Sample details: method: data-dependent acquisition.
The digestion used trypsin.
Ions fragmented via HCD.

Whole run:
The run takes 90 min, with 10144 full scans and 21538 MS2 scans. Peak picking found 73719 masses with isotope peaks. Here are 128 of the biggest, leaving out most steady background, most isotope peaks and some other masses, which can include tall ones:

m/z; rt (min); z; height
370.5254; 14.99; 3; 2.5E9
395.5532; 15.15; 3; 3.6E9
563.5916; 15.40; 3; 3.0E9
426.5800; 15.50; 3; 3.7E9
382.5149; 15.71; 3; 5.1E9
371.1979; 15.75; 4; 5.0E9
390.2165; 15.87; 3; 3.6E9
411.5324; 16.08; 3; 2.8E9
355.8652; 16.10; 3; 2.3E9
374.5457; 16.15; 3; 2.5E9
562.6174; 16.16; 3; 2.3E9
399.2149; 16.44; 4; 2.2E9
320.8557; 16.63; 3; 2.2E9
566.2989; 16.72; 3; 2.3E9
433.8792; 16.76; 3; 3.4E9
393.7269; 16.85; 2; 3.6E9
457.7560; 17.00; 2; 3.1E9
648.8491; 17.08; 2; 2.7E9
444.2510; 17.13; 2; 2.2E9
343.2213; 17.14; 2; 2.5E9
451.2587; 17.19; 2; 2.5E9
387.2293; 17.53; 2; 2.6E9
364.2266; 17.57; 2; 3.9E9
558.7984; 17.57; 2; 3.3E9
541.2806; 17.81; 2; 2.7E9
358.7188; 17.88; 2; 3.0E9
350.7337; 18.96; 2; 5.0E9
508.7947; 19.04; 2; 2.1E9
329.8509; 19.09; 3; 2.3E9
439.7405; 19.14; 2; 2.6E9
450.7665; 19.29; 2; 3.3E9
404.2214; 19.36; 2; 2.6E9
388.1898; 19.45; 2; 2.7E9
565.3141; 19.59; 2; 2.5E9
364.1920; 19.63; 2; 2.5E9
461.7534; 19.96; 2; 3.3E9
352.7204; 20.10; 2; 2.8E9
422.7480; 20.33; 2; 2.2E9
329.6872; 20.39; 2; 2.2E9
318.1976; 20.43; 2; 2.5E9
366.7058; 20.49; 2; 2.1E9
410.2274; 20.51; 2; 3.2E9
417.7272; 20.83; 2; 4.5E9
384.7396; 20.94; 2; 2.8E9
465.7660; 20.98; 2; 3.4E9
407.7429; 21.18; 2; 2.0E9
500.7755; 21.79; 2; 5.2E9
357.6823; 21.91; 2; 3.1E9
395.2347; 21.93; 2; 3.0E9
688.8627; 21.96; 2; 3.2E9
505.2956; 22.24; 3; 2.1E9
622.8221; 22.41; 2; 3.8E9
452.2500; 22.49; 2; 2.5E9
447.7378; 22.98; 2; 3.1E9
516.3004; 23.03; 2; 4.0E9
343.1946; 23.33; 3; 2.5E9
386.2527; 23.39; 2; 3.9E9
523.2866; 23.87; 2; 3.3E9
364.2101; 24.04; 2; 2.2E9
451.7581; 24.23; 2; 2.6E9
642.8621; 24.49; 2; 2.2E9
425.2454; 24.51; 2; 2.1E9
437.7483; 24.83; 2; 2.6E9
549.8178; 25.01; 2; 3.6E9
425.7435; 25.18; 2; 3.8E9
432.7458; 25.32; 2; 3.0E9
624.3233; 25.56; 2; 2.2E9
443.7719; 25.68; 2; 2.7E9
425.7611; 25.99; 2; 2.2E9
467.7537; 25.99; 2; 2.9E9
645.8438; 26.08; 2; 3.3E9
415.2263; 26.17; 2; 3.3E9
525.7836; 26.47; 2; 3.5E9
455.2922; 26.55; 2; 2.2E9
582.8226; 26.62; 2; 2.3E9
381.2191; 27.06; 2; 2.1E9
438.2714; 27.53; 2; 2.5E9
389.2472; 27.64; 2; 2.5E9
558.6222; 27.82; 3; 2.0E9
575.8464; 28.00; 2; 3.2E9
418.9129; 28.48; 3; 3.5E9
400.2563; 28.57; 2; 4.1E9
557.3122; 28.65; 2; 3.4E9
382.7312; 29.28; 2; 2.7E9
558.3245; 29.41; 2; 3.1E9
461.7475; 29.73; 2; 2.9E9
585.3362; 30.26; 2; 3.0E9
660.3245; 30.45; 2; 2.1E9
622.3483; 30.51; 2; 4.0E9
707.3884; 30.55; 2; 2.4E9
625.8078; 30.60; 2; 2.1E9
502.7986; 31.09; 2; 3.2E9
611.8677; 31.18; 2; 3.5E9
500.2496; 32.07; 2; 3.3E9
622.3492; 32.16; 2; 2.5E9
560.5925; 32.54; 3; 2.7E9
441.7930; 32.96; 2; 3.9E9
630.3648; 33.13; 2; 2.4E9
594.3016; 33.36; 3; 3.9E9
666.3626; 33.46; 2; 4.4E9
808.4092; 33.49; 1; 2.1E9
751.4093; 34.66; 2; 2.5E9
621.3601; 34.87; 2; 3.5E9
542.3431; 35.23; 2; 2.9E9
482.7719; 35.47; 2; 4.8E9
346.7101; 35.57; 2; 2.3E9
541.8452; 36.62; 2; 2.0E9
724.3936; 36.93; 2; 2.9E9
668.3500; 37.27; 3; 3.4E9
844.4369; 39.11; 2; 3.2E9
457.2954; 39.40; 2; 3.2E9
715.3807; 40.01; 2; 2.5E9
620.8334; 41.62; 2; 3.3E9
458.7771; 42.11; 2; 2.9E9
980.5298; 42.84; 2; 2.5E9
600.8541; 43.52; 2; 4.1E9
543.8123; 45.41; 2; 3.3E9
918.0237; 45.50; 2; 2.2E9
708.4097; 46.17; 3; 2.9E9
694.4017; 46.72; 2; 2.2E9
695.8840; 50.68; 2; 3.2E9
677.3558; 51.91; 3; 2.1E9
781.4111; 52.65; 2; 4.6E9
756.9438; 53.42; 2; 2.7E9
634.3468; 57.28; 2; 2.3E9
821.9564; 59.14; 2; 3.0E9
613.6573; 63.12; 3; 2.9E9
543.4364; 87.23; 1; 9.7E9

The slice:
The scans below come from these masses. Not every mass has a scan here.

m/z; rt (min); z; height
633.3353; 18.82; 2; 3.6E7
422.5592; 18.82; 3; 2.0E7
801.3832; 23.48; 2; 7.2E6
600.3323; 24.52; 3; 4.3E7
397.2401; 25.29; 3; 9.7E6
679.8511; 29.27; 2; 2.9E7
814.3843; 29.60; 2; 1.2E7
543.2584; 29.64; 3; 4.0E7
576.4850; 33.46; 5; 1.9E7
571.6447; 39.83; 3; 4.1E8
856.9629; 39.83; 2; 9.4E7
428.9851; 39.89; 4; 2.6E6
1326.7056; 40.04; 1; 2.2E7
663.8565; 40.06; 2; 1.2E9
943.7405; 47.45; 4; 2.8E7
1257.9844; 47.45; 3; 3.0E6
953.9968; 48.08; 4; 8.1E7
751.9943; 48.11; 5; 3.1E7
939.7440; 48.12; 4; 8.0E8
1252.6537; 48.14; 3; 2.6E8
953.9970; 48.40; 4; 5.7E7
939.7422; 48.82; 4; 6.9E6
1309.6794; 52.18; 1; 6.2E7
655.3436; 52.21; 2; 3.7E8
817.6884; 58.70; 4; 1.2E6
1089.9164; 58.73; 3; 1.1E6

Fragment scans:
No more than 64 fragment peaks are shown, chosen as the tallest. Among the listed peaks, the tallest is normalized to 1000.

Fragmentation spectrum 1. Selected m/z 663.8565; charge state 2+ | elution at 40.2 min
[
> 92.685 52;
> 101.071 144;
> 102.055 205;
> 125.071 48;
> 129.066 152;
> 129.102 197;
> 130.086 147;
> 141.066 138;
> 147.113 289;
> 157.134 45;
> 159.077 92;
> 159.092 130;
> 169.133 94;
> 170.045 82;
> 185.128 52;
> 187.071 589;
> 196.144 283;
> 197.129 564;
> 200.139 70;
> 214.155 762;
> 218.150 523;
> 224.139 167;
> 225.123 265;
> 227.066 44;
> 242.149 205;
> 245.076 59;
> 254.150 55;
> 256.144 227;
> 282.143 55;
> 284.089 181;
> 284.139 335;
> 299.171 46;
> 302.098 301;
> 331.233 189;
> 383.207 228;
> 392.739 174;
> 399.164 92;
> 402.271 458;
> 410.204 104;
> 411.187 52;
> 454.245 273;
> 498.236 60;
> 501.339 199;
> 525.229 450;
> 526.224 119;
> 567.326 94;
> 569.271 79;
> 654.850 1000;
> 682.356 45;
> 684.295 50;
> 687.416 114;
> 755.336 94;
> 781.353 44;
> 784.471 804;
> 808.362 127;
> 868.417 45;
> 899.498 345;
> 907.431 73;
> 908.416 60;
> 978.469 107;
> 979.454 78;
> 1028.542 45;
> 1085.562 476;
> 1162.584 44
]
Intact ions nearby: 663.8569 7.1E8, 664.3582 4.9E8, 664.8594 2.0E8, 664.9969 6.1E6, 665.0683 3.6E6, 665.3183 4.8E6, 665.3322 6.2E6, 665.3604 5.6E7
Best match: QLGEDPWVAIAK
Confidence: 99%
Not ruled out: n/a
Explained peaks: {"101.071": "a1", "102.055": "imm. E", "129.102": "y1-H2O", "130.086": "y1-NH3", "147.113": "y1", "157.134": "internal AI-CO", "159.077": "internal GE-CO", "159.092": "imm. W", "185.128": "internal AI", "187.071": "internal GE", "200.139": "y2-H2O", "214.155": "a2", "218.150": "y2", "224.139": "b2-H2O", "225.123": "b2-NH3", "227.066": "internal ED-H2O", "242.149": "b2", "245.076": "internal ED", "256.144": "internal PW-CO", "282.143": "b3-NH3", "284.089": "internal GED-H2O", "284.139": "internal PW", "299.171": "b3", "302.098": "internal GED", "331.233": "y3", "383.207": "internal PWV", "392.739": "y7 2+", "399.164": "internal DPW", "402.271": "y4", "410.204": "b4-H2O", "411.187": "b4-NH3", "454.245": "internal PWVA", "498.236": "internal DPWV", "501.339": "y5", "525.229": "b5-H2O", "567.326": "internal PWVAI", "654.850": "p-H2O 2+", "687.416": "y6", "784.471": "y7", "808.362": "b7-H2O", "899.498": "y8", "907.431": "b8-H2O", "908.416": "b8-NH3", "978.469": "b9-H2O", "979.454": "b9-NH3", "1028.542": "y9", "1085.562": "y10", "1162.584": "b11-H2O"}

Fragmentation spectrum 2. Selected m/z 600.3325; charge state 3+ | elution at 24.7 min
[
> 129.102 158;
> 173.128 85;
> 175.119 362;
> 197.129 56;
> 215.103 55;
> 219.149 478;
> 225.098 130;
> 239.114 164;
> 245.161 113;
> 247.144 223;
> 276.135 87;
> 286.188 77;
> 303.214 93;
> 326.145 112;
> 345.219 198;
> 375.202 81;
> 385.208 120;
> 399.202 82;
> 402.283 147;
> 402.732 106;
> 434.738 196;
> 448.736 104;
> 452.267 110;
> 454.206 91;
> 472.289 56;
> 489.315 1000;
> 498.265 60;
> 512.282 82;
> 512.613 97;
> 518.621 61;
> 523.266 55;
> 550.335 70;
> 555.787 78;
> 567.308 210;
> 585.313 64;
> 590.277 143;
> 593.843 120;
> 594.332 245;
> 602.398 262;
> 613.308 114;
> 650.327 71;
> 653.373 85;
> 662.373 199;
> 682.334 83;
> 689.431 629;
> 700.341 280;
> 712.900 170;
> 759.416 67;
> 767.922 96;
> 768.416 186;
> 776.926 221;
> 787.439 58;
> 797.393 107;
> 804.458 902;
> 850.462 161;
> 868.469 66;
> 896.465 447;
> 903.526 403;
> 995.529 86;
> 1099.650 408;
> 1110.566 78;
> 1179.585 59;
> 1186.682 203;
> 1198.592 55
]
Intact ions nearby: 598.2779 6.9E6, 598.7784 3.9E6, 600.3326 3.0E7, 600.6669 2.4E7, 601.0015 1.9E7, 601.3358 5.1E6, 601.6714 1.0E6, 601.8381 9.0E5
Best match: VFQTHSPVVDSISVKR
Confidence: 99%
Not ruled out: n/a
Explained peaks: {"175.119": "y1", "197.129": "internal PV", "215.103": "internal VD", "219.149": "a2", "225.098": "internal HS", "239.114": "internal TH", "245.161": "y4 2+", "247.144": "b2", "276.135": "internal FQ", "286.188": "y2-NH3", "303.214": "y2", "326.145": "internal THS", "345.219": "y6 2+", "375.202": "b3", "399.202": "b7 2+", "402.283": "y3", "402.732": "y7 2+", "448.736": "b8 2+", "452.267": "y8 2+", "454.206": "internal QTHS", "472.289": "y4-NH3", "489.315": "y4", "498.265": "b9 2+", "555.787": "b10 2+", "567.308": "y15 3+", "585.313": "a5", "593.843": "y11 2+", "594.332": "p-H2O 3+", "602.398": "y5", "613.308": "b5", "653.373": "y12-H2O 2+", "662.373": "y12 2+", "682.334": "b6-H2O", "689.431": "y6", "700.341": "b6", "712.900": "y13 2+", "767.922": "y14-H2O 2+", "768.416": "y14-NH3 2+", "776.926": "y14 2+", "787.439": "y7-NH3", "797.393": "b7", "804.458": "y7", "850.462": "y15 2+", "868.469": "a8", "896.465": "b8", "903.526": "y8", "995.529": "b9", "1099.650": "y10", "1110.566": "b10", "1179.585": "b11-H2O", "1186.682": "y11"}

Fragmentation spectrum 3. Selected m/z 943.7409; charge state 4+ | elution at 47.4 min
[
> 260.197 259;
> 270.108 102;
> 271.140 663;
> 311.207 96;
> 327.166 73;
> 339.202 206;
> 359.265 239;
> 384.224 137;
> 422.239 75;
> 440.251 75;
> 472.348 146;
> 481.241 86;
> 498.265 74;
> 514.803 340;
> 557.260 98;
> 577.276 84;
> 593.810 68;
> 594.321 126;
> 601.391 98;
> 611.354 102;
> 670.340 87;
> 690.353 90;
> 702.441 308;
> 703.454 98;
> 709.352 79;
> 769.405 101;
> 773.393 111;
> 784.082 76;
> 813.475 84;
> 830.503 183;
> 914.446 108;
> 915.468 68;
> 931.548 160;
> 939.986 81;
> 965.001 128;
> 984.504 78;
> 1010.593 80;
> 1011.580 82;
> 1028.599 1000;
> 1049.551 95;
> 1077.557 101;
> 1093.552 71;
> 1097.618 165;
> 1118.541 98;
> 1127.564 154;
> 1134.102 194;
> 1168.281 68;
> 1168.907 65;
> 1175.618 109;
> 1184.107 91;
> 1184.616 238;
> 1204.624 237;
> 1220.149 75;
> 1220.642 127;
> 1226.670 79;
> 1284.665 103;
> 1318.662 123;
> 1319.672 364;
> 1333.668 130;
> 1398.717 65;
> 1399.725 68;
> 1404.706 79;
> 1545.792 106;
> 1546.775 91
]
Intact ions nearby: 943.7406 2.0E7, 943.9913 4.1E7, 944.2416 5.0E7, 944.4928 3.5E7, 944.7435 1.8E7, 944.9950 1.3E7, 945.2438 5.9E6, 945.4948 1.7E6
Best match: unidentified

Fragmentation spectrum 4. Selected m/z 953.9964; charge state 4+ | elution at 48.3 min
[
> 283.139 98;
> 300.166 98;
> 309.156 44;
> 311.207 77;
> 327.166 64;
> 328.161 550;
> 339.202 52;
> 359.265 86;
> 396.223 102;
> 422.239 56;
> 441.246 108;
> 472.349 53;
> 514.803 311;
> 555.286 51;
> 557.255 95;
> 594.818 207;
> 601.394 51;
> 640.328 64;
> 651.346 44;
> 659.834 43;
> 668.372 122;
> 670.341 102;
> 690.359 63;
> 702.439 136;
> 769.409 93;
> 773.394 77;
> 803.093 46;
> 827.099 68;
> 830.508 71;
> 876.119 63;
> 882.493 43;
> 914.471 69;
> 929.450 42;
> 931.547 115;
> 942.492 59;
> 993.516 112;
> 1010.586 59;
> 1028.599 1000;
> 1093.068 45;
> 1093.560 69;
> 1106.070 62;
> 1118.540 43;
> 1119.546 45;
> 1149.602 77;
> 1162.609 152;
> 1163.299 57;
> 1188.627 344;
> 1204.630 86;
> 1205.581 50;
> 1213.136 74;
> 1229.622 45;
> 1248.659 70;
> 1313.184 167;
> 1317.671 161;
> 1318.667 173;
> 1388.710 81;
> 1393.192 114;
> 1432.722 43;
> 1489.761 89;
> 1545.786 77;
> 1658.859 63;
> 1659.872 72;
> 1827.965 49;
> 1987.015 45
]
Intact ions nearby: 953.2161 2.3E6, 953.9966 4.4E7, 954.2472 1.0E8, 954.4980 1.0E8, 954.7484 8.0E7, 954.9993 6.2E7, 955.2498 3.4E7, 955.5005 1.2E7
Best match: (+57.02)-GNVINLSLGFSHPVDHQLPAGITAEC(+57.02)PTQTEIVLK
Confidence: 70%
Not ruled out: anything else (30%)
Explained peaks: {"300.166": "a3", "309.156": "internal PTQ-H2O", "327.166": "internal PTQ", "328.161": "b3", "339.202": "internal QLP", "359.265": "y3", "441.246": "b4", "472.349": "y4", "514.803": "y9 2+", "555.286": "b5", "557.255": "internal PTQTE", "594.818": "y10 2+", "601.394": "y5", "640.328": "b12-NH3 2+", "651.346": "b6-NH3", "668.372": "b6", "670.341": "internal PTQTEI", "690.359": "internal PVDHQL", "702.439": "y6", "830.508": "y7", "914.471": "y17 2+", "931.547": "y8", "993.516": "b18 2+", "1010.586": "y9-H2O", "1028.599": "y9", "1106.070": "b21 2+", "1162.609": "b22 2+", "1188.627": "y10", "1204.630": "b23-NH3 2+", "1213.136": "b23 2+", "1248.659": "b24 2+", "1313.184": "b25 2+", "1317.671": "y11", "1318.667": "y24-H2O 2+", "1388.710": "y12", "1393.192": "b26 2+", "1432.722": "b27-H2O 2+", "1489.761": "y13", "1659.872": "y15", "1827.965": "y17"}

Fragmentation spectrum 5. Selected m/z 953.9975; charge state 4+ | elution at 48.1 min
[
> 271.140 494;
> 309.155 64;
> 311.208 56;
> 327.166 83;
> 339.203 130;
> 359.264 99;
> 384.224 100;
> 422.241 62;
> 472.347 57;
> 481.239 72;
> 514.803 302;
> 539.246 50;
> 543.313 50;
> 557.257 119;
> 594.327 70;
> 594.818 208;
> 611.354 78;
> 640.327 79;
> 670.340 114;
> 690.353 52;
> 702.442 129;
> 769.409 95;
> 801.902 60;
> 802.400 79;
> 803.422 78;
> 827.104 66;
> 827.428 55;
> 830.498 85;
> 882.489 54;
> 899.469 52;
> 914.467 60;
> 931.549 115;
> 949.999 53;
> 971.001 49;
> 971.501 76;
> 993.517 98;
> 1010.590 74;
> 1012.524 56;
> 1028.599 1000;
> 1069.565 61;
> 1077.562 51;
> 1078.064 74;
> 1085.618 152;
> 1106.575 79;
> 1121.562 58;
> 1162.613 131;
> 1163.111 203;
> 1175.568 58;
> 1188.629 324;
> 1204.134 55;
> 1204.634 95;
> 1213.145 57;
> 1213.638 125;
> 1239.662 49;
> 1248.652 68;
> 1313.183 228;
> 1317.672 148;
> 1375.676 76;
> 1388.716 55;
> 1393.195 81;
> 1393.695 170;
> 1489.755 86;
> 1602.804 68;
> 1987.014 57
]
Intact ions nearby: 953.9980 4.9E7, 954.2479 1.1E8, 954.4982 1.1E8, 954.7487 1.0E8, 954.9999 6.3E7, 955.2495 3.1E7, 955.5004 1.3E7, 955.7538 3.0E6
Best match: GNVINLSLGFSHPVDH(+57.02)QLPAGITAEC(+57.02)PTQTEIVLK
Confidence: 20%
Not ruled out: GNVINLSLGFSH(+57.02)PVDHQLPAGITAEC(+57.02)PTQTEIVLK (10%); GNVINLSLGFSHPVD(+57.02)HQLPAGITAEC(+57.02)PTQTEIVLK (5%); anything else (65%)
Too few site-determining ions to place the modification firmly.
Explained peaks (best match): {"271.140": "b3", "309.155": "internal PTQ-H2O", "327.166": "internal PTQ", "339.203": "internal QLP", "359.264": "y3", "384.224": "b4", "472.347": "y4", "481.239": "b5-NH3", "514.803": "y9 2+", "557.257": "internal PTQTE", "594.327": "b6-NH3", "594.818": "y10 2+", "611.354": "b6", "670.340": "internal PTQTEI", "702.442": "y6", "830.498": "y7", "914.467": "y17 2+", "931.549": "y8", "993.517": "b18 2+", "1010.590": "y9-H2O", "1028.599": "y9", "1077.562": "b20 2+", "1078.064": "b20 2+ isotope", "1162.613": "b22 2+", "1163.111": "b22 2+ isotope", "1188.629": "y10", "1204.134": "b23-H2O 2+", "1204.634": "b23-NH3 2+", "1213.145": "b23 2+", "1213.638": "b23 2+ isotope", "1239.662": "b12", "1248.652": "b24 2+", "1313.183": "b25 2+", "1317.672": "y11", "1388.716": "y12", "1393.195": "b26 2+", "1393.695": "b26 2+ isotope", "1489.755": "y13"}

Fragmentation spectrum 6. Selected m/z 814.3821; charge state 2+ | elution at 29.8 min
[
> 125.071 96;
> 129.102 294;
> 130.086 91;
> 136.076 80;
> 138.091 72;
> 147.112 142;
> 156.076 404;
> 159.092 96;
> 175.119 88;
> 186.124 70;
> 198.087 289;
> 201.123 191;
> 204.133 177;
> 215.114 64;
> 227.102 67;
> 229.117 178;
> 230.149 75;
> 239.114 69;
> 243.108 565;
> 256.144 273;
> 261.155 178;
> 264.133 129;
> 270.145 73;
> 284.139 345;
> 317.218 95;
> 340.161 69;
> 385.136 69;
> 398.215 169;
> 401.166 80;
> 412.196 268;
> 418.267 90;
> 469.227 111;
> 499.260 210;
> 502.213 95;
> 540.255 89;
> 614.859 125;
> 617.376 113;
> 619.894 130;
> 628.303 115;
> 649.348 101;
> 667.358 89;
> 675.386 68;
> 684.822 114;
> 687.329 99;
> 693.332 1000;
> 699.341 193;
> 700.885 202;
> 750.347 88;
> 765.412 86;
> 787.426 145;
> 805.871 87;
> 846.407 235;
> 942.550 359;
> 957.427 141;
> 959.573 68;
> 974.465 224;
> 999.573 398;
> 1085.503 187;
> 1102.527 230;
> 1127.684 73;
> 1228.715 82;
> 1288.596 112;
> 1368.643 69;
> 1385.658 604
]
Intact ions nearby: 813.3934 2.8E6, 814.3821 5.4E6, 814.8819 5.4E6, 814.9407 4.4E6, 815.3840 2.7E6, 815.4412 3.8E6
Best match: (+57.02)-ANPWQQFAETHNK
Confidence: 85%
Not ruled out: anything else (15%)
Explained peaks: {"129.102": "y1-H2O", "130.086": "y1-NH3", "147.112": "y1", "159.092": "imm. W", "215.114": "a2", "239.114": "internal TH", "243.108": "b2", "256.144": "internal PW-CO", "261.155": "y2", "284.139": "internal PW", "340.161": "b3", "398.215": "y3", "412.196": "internal PWQ", "499.260": "y4", "540.255": "internal PWQQ", "628.303": "y5", "684.822": "y11-NH3 2+", "693.332": "y11 2+", "699.341": "y6", "750.347": "y12 2+", "805.871": "p-NH3 2+", "846.407": "y7", "974.465": "y8", "1085.503": "y9-NH3", "1102.527": "y9", "1288.596": "y10", "1385.658": "y11"}

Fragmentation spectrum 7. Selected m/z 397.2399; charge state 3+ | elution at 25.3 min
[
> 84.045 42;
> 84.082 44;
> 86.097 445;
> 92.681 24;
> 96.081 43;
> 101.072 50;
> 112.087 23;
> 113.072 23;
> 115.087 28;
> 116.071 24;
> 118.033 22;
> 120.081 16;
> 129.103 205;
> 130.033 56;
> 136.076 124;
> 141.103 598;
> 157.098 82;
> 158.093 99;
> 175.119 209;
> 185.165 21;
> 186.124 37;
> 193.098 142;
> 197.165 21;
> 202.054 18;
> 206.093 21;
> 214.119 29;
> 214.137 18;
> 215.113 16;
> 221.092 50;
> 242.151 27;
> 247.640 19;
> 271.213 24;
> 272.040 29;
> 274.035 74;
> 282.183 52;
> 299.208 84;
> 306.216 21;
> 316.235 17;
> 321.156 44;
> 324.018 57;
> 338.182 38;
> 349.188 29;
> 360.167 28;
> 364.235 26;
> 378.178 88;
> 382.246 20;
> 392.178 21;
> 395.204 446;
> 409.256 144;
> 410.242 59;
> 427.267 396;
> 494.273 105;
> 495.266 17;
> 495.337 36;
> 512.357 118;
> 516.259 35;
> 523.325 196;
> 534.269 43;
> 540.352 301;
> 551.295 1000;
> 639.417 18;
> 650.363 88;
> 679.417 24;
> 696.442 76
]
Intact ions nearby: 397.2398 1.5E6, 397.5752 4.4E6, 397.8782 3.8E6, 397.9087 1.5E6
Best match: (+57.02)-KLQLVGVGYR
Confidence: 80%
Not ruled out: K(+57.02)LQLVGVGYR (10%); anything else (10%)
Too few site-determining ions to place the modification firmly.
Explained peaks (best match): {"84.045": "imm. Q-NH3", "84.082": "imm. K-NH3", "86.097": "imm. L/I", "101.072": "imm. Q", "112.087": "imm. R-NH3", "129.103": "internal VG-CO", "136.076": "imm. Y", "141.103": "b2-H2O 2+", "157.098": "internal VG", "158.093": "y1-NH3", "175.119": "y1", "186.124": "b1", "193.098": "internal GY-CO", "214.119": "internal GVG", "214.137": "b3 2+", "221.092": "internal GY", "242.151": "internal LQ", "247.640": "y4 2+", "271.213": "a2", "282.183": "b2-NH3", "299.208": "b2", "321.156": "y2-NH3", "338.182": "y2", "378.178": "y3-NH3", "395.204": "y3", "409.256": "b3-H2O", "410.242": "b3-NH3", "427.267": "b3", "494.273": "y4", "512.357": "a4", "523.325": "b4-NH3", "534.269": "y5-NH3", "540.352": "b4", "551.295": "y5", "639.417": "b5", "650.363": "y6", "679.417": "b6-NH3", "696.442": "b6"}

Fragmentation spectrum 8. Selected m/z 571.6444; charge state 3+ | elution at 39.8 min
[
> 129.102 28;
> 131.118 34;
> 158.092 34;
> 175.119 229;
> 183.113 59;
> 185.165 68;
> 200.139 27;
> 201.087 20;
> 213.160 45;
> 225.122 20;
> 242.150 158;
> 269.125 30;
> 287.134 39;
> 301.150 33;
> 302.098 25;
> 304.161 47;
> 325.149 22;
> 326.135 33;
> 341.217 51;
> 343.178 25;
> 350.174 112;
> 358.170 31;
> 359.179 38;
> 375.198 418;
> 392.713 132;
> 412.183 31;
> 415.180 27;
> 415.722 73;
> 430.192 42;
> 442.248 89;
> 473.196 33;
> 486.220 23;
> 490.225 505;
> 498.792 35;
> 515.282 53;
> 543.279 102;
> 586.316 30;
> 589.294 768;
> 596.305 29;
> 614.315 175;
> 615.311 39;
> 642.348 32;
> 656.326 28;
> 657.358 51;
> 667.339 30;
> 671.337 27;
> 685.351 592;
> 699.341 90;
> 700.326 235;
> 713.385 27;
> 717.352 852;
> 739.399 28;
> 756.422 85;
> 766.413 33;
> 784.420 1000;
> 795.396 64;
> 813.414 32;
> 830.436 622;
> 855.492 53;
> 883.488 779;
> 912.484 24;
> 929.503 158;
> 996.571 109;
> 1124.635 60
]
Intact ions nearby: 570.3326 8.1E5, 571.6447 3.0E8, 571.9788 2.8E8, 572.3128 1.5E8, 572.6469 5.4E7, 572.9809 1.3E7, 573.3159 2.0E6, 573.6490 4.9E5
Best match: KGDEIAAVVLQVDAER
Confidence: 99%
Not ruled out: n/a
Explained peaks: {"158.092": "y1-NH3", "175.119": "y1", "185.165": "internal VL-CO", "201.087": "internal AE", "213.160": "internal VL", "242.150": "internal LQ", "287.134": "y2-NH3", "301.150": "b3", "302.098": "internal GDE", "304.161": "y2", "341.217": "internal VLQ", "343.178": "b7 2+", "350.174": "y6-H2O 2+", "358.170": "y3-NH3", "359.179": "y6 2+", "375.198": "y3", "392.713": "b8 2+", "412.183": "b4-H2O", "415.180": "internal GDEI", "415.722": "y7 2+", "430.192": "b4", "442.248": "b9 2+", "473.196": "y4-NH3", "490.225": "y4", "498.792": "b10 2+", "515.282": "a5", "543.279": "b5", "586.316": "a6", "589.294": "y5", "596.305": "b6-H2O", "614.315": "b6", "657.358": "a7", "667.339": "b7-H2O", "685.351": "b7", "699.341": "y6-H2O", "700.326": "y6-NH3", "717.352": "y6", "756.422": "a8", "766.413": "b8-H2O", "784.420": "b8", "813.414": "y7-NH3", "830.436": "y7", "855.492": "a9", "883.488": "b9", "912.484": "y8-NH3", "929.503": "y8", "996.571": "b10", "1124.635": "b11"}

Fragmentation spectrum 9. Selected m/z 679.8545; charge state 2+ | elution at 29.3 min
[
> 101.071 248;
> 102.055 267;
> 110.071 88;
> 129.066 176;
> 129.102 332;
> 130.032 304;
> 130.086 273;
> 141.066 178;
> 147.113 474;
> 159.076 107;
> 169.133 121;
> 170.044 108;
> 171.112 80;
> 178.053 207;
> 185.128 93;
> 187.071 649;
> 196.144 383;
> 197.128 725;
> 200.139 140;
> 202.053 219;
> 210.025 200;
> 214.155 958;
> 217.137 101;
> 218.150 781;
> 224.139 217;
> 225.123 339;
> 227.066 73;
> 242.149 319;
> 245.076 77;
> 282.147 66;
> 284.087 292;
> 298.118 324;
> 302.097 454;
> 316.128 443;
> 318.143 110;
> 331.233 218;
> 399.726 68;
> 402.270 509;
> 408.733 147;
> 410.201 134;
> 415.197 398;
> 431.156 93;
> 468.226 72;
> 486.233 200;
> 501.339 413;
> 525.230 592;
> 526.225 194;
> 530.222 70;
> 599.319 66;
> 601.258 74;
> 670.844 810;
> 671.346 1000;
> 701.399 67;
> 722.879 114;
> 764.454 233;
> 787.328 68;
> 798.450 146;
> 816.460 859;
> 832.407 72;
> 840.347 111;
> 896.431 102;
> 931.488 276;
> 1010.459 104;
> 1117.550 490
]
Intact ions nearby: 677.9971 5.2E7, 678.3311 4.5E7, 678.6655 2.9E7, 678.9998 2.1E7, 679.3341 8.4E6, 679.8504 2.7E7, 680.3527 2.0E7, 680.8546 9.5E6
Against scan 1, this peptide measures about 32.00 Da heavier. Shared peaks include scan 1's b2, y1, y2, y3, y4 and y5. Moved by the same mass, divided by the ion's charge: that scan's y7 to 816.460, y7 2+ to 408.733, y8 to 931.488, y10 to 1117.550.
Best match: QLGEDPW(+31.99)VAIAK
Confidence: 90%
Not ruled out: n/a
Explained peaks: {"101.071": "a1", "102.055": "imm. E", "129.102": "y1-H2O", "130.086": "y1-NH3", "147.113": "y1", "159.076": "internal GE-CO", "171.112": "internal LG", "185.128": "internal AI", "187.071": "internal GE", "200.139": "y2-H2O", "214.155": "a2", "218.150": "y2", "224.139": "b2-H2O", "225.123": "b2-NH3", "227.066": "internal ED-H2O", "242.149": "b2", "245.076": "internal ED", "282.147": "b3-NH3", "284.087": "internal GED-H2O", "302.097": "internal GED", "316.128": "internal PW(+31.99)", "318.143": "internal W(+31.99)V", "331.233": "y3", "402.270": "y4", "408.733": "y7 2+", "410.201": "b4-H2O", "415.197": "internal PW(+31.99)V", "431.156": "internal DPW(+31.99)", "486.233": "internal PW(+31.99)VA", "501.339": "y5", "525.230": "b5-H2O", "530.222": "internal DPW(+31.99)V", "599.319": "internal PW(+31.99)VAI", "670.844": "p-H2O 2+", "671.346": "p-H2O 2+ isotope", "816.460": "y7", "840.347": "b7-H2O", "931.488": "y8", "1010.459": "b9-H2O", "1117.550": "y10"}

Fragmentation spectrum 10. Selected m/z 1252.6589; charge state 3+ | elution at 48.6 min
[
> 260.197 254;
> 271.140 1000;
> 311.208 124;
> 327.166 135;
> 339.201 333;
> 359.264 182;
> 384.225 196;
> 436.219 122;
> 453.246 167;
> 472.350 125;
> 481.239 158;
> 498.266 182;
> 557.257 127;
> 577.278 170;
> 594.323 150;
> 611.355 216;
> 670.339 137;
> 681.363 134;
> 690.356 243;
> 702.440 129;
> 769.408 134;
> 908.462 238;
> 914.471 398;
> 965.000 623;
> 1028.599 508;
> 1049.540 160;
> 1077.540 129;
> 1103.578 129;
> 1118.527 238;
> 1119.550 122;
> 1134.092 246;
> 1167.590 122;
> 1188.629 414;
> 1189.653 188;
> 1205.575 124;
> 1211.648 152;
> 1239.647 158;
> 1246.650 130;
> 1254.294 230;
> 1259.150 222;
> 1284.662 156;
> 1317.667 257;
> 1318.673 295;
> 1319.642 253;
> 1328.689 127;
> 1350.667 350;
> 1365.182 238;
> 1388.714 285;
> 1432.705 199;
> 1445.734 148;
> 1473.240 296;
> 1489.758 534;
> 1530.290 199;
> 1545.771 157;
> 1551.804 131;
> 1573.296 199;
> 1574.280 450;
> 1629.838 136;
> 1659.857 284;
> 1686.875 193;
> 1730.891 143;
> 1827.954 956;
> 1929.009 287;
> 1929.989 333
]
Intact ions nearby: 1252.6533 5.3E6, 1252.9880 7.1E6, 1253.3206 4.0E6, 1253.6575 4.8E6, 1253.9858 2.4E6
Best match: GNVINLSLGFSHPVDHQLPAGITAEC(+57.02)PTQTEIVLK
Confidence: 99%
Not ruled out: n/a
Explained peaks: {"260.197": "y2", "271.140": "b3", "327.166": "internal PTQ", "339.201": "internal QLP", "359.264": "y3", "384.225": "b4", "472.350": "y4", "481.239": "b5-NH3", "498.266": "b5", "557.257": "internal PTQTE", "594.323": "b6-NH3", "611.355": "b6", "670.339": "internal PTQTEI", "681.363": "b7-NH3", "690.356": "internal PVDHQL", "702.440": "y6", "908.462": "b17 2+", "914.471": "y17 2+", "965.000": "b18 2+", "1028.599": "y9", "1077.540": "b21 2+", "1103.578": "y20 2+", "1134.092": "b22 2+", "1188.629": "y10", "1211.648": "b24-NH3 2+", "1239.647": "b12", "1246.650": "p-H2O 3+", "1259.150": "y23 2+", "1284.662": "b25 2+", "1317.667": "y11", "1318.673": "b13-H2O", "1388.714": "y12", "1473.240": "y27 2+", "1489.758": "y13", "1573.296": "y29 2+", "1629.838": "y30 2+", "1659.857": "y15", "1686.875": "y31 2+", "1730.891": "y16", "1827.954": "y17", "1929.009": "b18"}

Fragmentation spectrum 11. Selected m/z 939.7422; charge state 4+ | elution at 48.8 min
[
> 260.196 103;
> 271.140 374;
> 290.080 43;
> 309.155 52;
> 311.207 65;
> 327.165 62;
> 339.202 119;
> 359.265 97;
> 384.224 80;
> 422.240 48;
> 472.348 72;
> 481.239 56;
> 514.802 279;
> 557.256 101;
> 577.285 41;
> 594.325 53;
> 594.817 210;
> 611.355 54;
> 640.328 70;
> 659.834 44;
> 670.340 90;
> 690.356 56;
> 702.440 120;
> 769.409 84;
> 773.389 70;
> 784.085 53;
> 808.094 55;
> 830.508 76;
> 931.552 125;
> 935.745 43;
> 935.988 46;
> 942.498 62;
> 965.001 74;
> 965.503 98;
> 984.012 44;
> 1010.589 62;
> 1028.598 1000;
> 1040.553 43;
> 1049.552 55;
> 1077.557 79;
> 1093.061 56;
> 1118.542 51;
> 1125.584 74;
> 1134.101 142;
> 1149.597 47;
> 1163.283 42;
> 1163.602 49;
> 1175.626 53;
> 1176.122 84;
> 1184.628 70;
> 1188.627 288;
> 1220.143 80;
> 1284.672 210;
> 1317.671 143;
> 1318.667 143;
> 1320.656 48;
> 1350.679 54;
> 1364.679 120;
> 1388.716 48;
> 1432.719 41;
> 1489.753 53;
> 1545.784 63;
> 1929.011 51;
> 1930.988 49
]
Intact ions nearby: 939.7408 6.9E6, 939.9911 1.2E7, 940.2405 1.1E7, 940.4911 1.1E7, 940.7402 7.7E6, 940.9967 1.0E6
The same neutral mass as scan 10, at another charge and at about the same time. Shared peaks include that scan's y3, y4, y6, y9, y10, y11, y12 and y13.
Best match: GNVINLSLGFSHPVDHQLPAGITAEC(+57.02)PTQTEIVLK
Confidence: 90%
Not ruled out: n/a
Explained peaks: {"260.196": "y2", "271.140": "b3", "290.080": "internal EC(+57.02)", "309.155": "internal PTQ-H2O", "327.165": "internal PTQ", "339.202": "internal QLP", "359.265": "y3", "384.224": "b4", "472.348": "y4", "481.239": "b5-NH3", "514.802": "y9 2+", "557.256": "internal PTQTE", "594.325": "b6-NH3", "594.817": "y10 2+", "611.355": "b6", "670.340": "internal PTQTEI", "690.356": "internal PVDHQL", "702.440": "y6", "931.552": "y8", "965.001": "b18 2+", "965.503": "b18 2+ isotope", "1010.589": "y9-H2O", "1028.598": "y9", "1077.557": "b21 2+", "1125.584": "b22-NH3 2+", "1134.101": "b22 2+", "1175.626": "b23-H2O 2+", "1176.122": "b23-H2O 2+ isotope", "1184.628": "b23 2+", "1188.627": "y10", "1220.143": "b24 2+", "1284.672": "b25 2+", "1317.671": "y11", "1318.667": "y11 isotope", "1364.679": "b26 2+", "1388.716": "y12", "1489.753": "y13", "1929.011": "b18"}

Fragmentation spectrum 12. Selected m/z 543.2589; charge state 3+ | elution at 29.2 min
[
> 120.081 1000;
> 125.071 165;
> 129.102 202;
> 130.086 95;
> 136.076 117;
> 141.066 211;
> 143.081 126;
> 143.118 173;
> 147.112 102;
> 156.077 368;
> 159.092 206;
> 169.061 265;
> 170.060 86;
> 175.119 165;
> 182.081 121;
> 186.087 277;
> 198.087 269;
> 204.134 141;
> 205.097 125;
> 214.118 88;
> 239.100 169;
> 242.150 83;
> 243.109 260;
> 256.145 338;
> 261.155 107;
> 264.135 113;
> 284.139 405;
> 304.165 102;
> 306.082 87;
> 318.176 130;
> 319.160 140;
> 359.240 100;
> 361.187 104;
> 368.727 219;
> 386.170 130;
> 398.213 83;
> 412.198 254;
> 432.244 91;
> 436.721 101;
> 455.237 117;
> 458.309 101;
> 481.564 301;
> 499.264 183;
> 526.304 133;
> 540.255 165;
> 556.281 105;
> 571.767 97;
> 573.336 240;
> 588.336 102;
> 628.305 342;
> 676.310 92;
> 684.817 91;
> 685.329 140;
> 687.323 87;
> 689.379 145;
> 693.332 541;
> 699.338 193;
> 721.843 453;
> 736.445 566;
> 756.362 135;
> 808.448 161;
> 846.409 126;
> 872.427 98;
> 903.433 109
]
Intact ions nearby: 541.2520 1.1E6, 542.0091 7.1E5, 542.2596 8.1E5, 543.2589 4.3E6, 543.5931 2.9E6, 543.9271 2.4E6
Best match: ANPWQQFAETH(+57.02)NK
Confidence: 35%
Not ruled out: (+57.02)-ANPWQQFAETHNK (20%); ANPWQQFAE(+57.02)THNK (15%); anything else (30%)
Too few site-determining ions to place the modification firmly.
Explained peaks (best match): {"120.081": "imm. F", "129.102": "y1-H2O", "130.086": "y1-NH3", "147.112": "y1", "159.092": "imm. W", "169.061": "b2-NH3", "186.087": "b2", "261.155": "y2", "412.198": "internal PWQ", "455.237": "y3", "481.564": "y11 3+", "540.255": "internal PWQQ", "556.281": "y4", "571.767": "y9-NH3 2+", "685.329": "y5", "687.323": "internal PWQQF", "721.843": "y11 2+", "756.362": "y6", "903.433": "y7"}

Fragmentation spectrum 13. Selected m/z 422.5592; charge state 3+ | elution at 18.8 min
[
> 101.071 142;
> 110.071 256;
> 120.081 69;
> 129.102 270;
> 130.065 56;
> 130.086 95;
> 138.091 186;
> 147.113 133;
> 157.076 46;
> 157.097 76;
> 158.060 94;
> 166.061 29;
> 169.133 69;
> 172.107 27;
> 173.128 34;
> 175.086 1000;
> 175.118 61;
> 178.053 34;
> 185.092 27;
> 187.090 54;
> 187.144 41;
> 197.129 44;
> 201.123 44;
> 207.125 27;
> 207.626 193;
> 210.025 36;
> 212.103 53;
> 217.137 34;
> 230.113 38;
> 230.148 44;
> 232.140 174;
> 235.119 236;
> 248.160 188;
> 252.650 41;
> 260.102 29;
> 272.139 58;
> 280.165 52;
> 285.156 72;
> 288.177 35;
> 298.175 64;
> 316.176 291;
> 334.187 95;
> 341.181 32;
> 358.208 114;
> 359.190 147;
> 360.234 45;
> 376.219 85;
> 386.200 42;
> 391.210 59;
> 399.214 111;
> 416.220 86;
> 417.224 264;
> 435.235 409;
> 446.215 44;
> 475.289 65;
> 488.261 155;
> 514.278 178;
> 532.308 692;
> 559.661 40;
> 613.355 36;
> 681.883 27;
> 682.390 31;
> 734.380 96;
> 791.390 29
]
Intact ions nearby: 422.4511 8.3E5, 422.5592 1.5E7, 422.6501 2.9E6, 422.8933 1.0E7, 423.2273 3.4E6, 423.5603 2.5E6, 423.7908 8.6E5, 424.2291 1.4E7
Best match: HPVTPW(+15.99)GVQTK
Confidence: 90%
Not ruled out: n/a
Explained peaks: {"101.071": "imm. Q", "110.071": "imm. H", "129.102": "y1-H2O", "130.086": "y1-NH3", "147.113": "y1", "157.097": "internal GV", "169.133": "internal PV-CO", "173.128": "internal VT-CO", "197.129": "internal PV", "201.123": "internal VT", "207.125": "a2", "212.103": "internal QT-H2O", "230.113": "internal QT", "230.148": "y2-H2O", "235.119": "b2", "248.160": "y2", "260.102": "internal W(+15.99)G", "280.165": "internal PVT-H2O", "285.156": "internal GVQ", "298.175": "internal PVT", "316.176": "b3-H2O", "334.187": "b3", "358.208": "y3-H2O", "359.190": "y3-NH3", "376.219": "y3", "386.200": "internal GVQT", "416.220": "y7 2+", "417.224": "b4-H2O", "435.235": "b4", "475.289": "y4", "514.278": "b5-H2O", "532.308": "y5", "734.380": "y6", "791.390": "b7"}

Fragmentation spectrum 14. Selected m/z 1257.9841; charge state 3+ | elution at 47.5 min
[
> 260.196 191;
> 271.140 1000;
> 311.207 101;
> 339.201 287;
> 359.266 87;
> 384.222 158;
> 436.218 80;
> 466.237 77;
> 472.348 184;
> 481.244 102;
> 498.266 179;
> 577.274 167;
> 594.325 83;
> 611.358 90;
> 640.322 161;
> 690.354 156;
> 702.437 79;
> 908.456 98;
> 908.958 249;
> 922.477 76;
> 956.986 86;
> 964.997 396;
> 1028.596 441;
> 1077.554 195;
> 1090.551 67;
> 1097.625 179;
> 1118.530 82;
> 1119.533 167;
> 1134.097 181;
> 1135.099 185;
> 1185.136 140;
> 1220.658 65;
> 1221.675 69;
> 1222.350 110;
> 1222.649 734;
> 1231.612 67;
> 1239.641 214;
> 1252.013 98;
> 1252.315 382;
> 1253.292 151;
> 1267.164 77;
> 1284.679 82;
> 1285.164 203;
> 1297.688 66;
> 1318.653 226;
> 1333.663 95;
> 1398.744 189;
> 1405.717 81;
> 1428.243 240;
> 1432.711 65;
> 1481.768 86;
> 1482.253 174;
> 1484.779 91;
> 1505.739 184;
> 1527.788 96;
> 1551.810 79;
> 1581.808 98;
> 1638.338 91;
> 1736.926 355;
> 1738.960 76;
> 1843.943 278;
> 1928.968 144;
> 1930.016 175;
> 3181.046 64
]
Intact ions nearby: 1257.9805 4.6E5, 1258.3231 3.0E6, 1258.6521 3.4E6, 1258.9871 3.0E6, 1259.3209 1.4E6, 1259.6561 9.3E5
Best match: none found

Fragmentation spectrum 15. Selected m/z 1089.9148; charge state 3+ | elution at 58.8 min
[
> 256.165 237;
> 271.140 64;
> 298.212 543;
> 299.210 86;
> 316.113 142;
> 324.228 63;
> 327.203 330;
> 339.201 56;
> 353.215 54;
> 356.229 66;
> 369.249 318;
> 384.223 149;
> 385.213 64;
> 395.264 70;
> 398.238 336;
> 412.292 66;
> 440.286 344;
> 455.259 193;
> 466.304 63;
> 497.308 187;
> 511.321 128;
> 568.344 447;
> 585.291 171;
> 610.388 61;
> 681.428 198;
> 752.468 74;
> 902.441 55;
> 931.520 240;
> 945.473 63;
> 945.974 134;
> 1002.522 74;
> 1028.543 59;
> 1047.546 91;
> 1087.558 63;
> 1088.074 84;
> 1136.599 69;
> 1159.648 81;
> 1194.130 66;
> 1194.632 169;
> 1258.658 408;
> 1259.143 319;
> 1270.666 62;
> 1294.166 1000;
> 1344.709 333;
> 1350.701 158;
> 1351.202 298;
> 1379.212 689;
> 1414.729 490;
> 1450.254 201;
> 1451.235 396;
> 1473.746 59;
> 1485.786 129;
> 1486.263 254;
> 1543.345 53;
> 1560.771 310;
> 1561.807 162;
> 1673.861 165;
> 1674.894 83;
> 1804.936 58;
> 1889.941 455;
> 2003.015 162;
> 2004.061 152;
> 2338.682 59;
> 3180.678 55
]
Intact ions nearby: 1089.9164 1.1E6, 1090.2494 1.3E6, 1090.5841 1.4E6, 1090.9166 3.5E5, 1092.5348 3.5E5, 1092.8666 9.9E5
Best match: AILAAAGIAEDVK(+42.01)ISELSEGQIDTLRDEVAK
Confidence: 85%
Not ruled out: anything else (15%)
Explained peaks: {"256.165": "internal LAA", "271.140": "internal AAAG", "298.212": "b3", "299.210": "y3-H2O", "316.113": "internal AED", "327.203": "internal LAAA", "369.249": "b4", "412.292": "a5", "440.286": "b5", "511.321": "b6", "568.344": "b7", "681.428": "b8", "752.468": "b9", "931.520": "y8", "945.473": "y17 2+", "945.974": "y17 2+ isotope", "1028.543": "y9-H2O", "1136.599": "y20 2+", "1159.648": "y10", "1194.130": "y21 2+", "1194.632": "y21 2+ isotope", "1258.658": "y22 2+", "1270.666": "y11-NH3", "1294.166": "y23 2+", "1344.709": "y12", "1350.701": "y24 2+", "1351.202": "y24 2+ isotope", "1379.212": "y25 2+", "1414.729": "y26 2+", "1450.254": "y27 2+", "1473.746": "y13", "1485.786": "y28 2+", "1560.771": "y14", "1673.861": "y15", "1889.941": "y17", "2003.015": "y18"}

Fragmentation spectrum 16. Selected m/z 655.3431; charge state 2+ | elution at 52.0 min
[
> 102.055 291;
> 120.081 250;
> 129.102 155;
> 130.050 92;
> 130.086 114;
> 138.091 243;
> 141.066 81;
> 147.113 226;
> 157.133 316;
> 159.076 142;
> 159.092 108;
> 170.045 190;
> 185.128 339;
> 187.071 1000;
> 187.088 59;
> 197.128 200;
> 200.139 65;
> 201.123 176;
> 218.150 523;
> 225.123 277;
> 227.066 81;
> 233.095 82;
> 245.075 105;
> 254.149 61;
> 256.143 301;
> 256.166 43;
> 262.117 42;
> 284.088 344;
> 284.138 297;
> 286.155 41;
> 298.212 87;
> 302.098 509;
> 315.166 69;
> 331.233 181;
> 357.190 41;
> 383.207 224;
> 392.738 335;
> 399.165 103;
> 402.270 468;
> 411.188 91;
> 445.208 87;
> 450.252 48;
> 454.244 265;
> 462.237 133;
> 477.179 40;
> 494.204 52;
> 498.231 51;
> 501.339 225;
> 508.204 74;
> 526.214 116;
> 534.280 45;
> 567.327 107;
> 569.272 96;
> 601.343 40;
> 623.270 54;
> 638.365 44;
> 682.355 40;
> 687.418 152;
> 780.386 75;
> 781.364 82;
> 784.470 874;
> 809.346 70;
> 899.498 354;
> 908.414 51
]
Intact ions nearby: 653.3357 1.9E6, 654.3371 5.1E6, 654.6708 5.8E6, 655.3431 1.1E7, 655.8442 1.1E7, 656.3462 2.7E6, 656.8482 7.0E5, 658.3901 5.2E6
Compared with scan 1, the neutral mass is about 17.03 Da lighter. Recurring here: that scan's y2, y3, y4, y5, y6, y7, y7 2+ and y8. Moved by the same mass: that scan's b2 to 225.123.
Best match: (-17.03)-QLGEDPWVAIAK
Confidence: 99%
Not ruled out: n/a
Explained peaks: {"102.055": "imm. E", "129.102": "y1-H2O", "130.086": "y1-NH3", "147.113": "y1", "157.133": "internal AI-CO", "159.076": "internal GE-CO", "159.092": "imm. W", "185.128": "internal AI", "187.071": "internal GE", "197.128": "a2", "200.139": "y2-H2O", "201.123": "y2-NH3", "218.150": "y2", "225.123": "b2", "227.066": "internal ED-H2O", "245.075": "internal ED", "254.149": "a3", "256.143": "internal PW-CO", "256.166": "internal AIA", "284.088": "internal GED-H2O", "284.138": "internal PW", "286.155": "internal WV", "302.098": "internal GED", "331.233": "y3", "357.190": "internal WVA", "383.207": "internal PWV", "392.738": "y7 2+", "399.165": "internal DPW", "402.270": "y4", "411.188": "b4", "450.252": "y8 2+", "454.244": "internal PWVA", "498.231": "internal DPWV", "501.339": "y5", "508.204": "b5-H2O", "526.214": "b5", "534.280": "y10-H2O 2+", "567.327": "internal PWVAI", "623.270": "b6", "638.365": "internal PWVAIA", "687.418": "y6", "784.470": "y7", "809.346": "b7", "899.498": "y8", "908.414": "b8"}

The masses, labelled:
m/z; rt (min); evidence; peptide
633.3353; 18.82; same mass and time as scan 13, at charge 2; HPVTPW(+15.99)GVQTK
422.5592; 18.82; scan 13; HPVTPW(+15.99)GVQTK
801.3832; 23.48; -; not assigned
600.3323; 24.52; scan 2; VFQTHSPVVDSISVKR
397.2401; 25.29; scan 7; (+57.02)-KLQLVGVGYR (site uncertain)
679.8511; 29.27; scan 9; QLGEDPW(+31.99)VAIAK
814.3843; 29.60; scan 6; (+57.02)-ANPWQQFAETHNK
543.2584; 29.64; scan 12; ANPWQQFAETH(+57.02)NK (only a guess)
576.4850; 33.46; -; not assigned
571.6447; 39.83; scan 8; KGDEIAAVVLQVDAER
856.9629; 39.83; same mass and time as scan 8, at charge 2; KGDEIAAVVLQVDAER
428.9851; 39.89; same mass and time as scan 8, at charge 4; KGDEIAAVVLQVDAER
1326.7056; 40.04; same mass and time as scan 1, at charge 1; QLGEDPWVAIAK
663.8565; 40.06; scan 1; QLGEDPWVAIAK
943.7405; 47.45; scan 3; not assigned
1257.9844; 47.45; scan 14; not assigned
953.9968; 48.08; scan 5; GNVINLSLGFSHPVDH(+57.02)QLPAGITAEC(+57.02)PTQTEIVLK (only a guess)
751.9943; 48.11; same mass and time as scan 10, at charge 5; GNVINLSLGFSHPVDHQLPAGITAEC(+57.02)PTQTEIVLK
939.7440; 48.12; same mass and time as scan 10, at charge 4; GNVINLSLGFSHPVDHQLPAGITAEC(+57.02)PTQTEIVLK
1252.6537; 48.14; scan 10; GNVINLSLGFSHPVDHQLPAGITAEC(+57.02)PTQTEIVLK
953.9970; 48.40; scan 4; (+57.02)-GNVINLSLGFSHPVDHQLPAGITAEC(+57.02)PTQTEIVLK (uncertain)
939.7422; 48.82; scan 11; GNVINLSLGFSHPVDHQLPAGITAEC(+57.02)PTQTEIVLK
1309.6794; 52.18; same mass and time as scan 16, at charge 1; (-17.03)-QLGEDPWVAIAK
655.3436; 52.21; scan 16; (-17.03)-QLGEDPWVAIAK
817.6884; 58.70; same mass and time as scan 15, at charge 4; AILAAAGIAEDVK(+42.01)ISELSEGQIDTLRDEVAK
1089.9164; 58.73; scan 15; AILAAAGIAEDVK(+42.01)ISELSEGQIDTLRDEVAK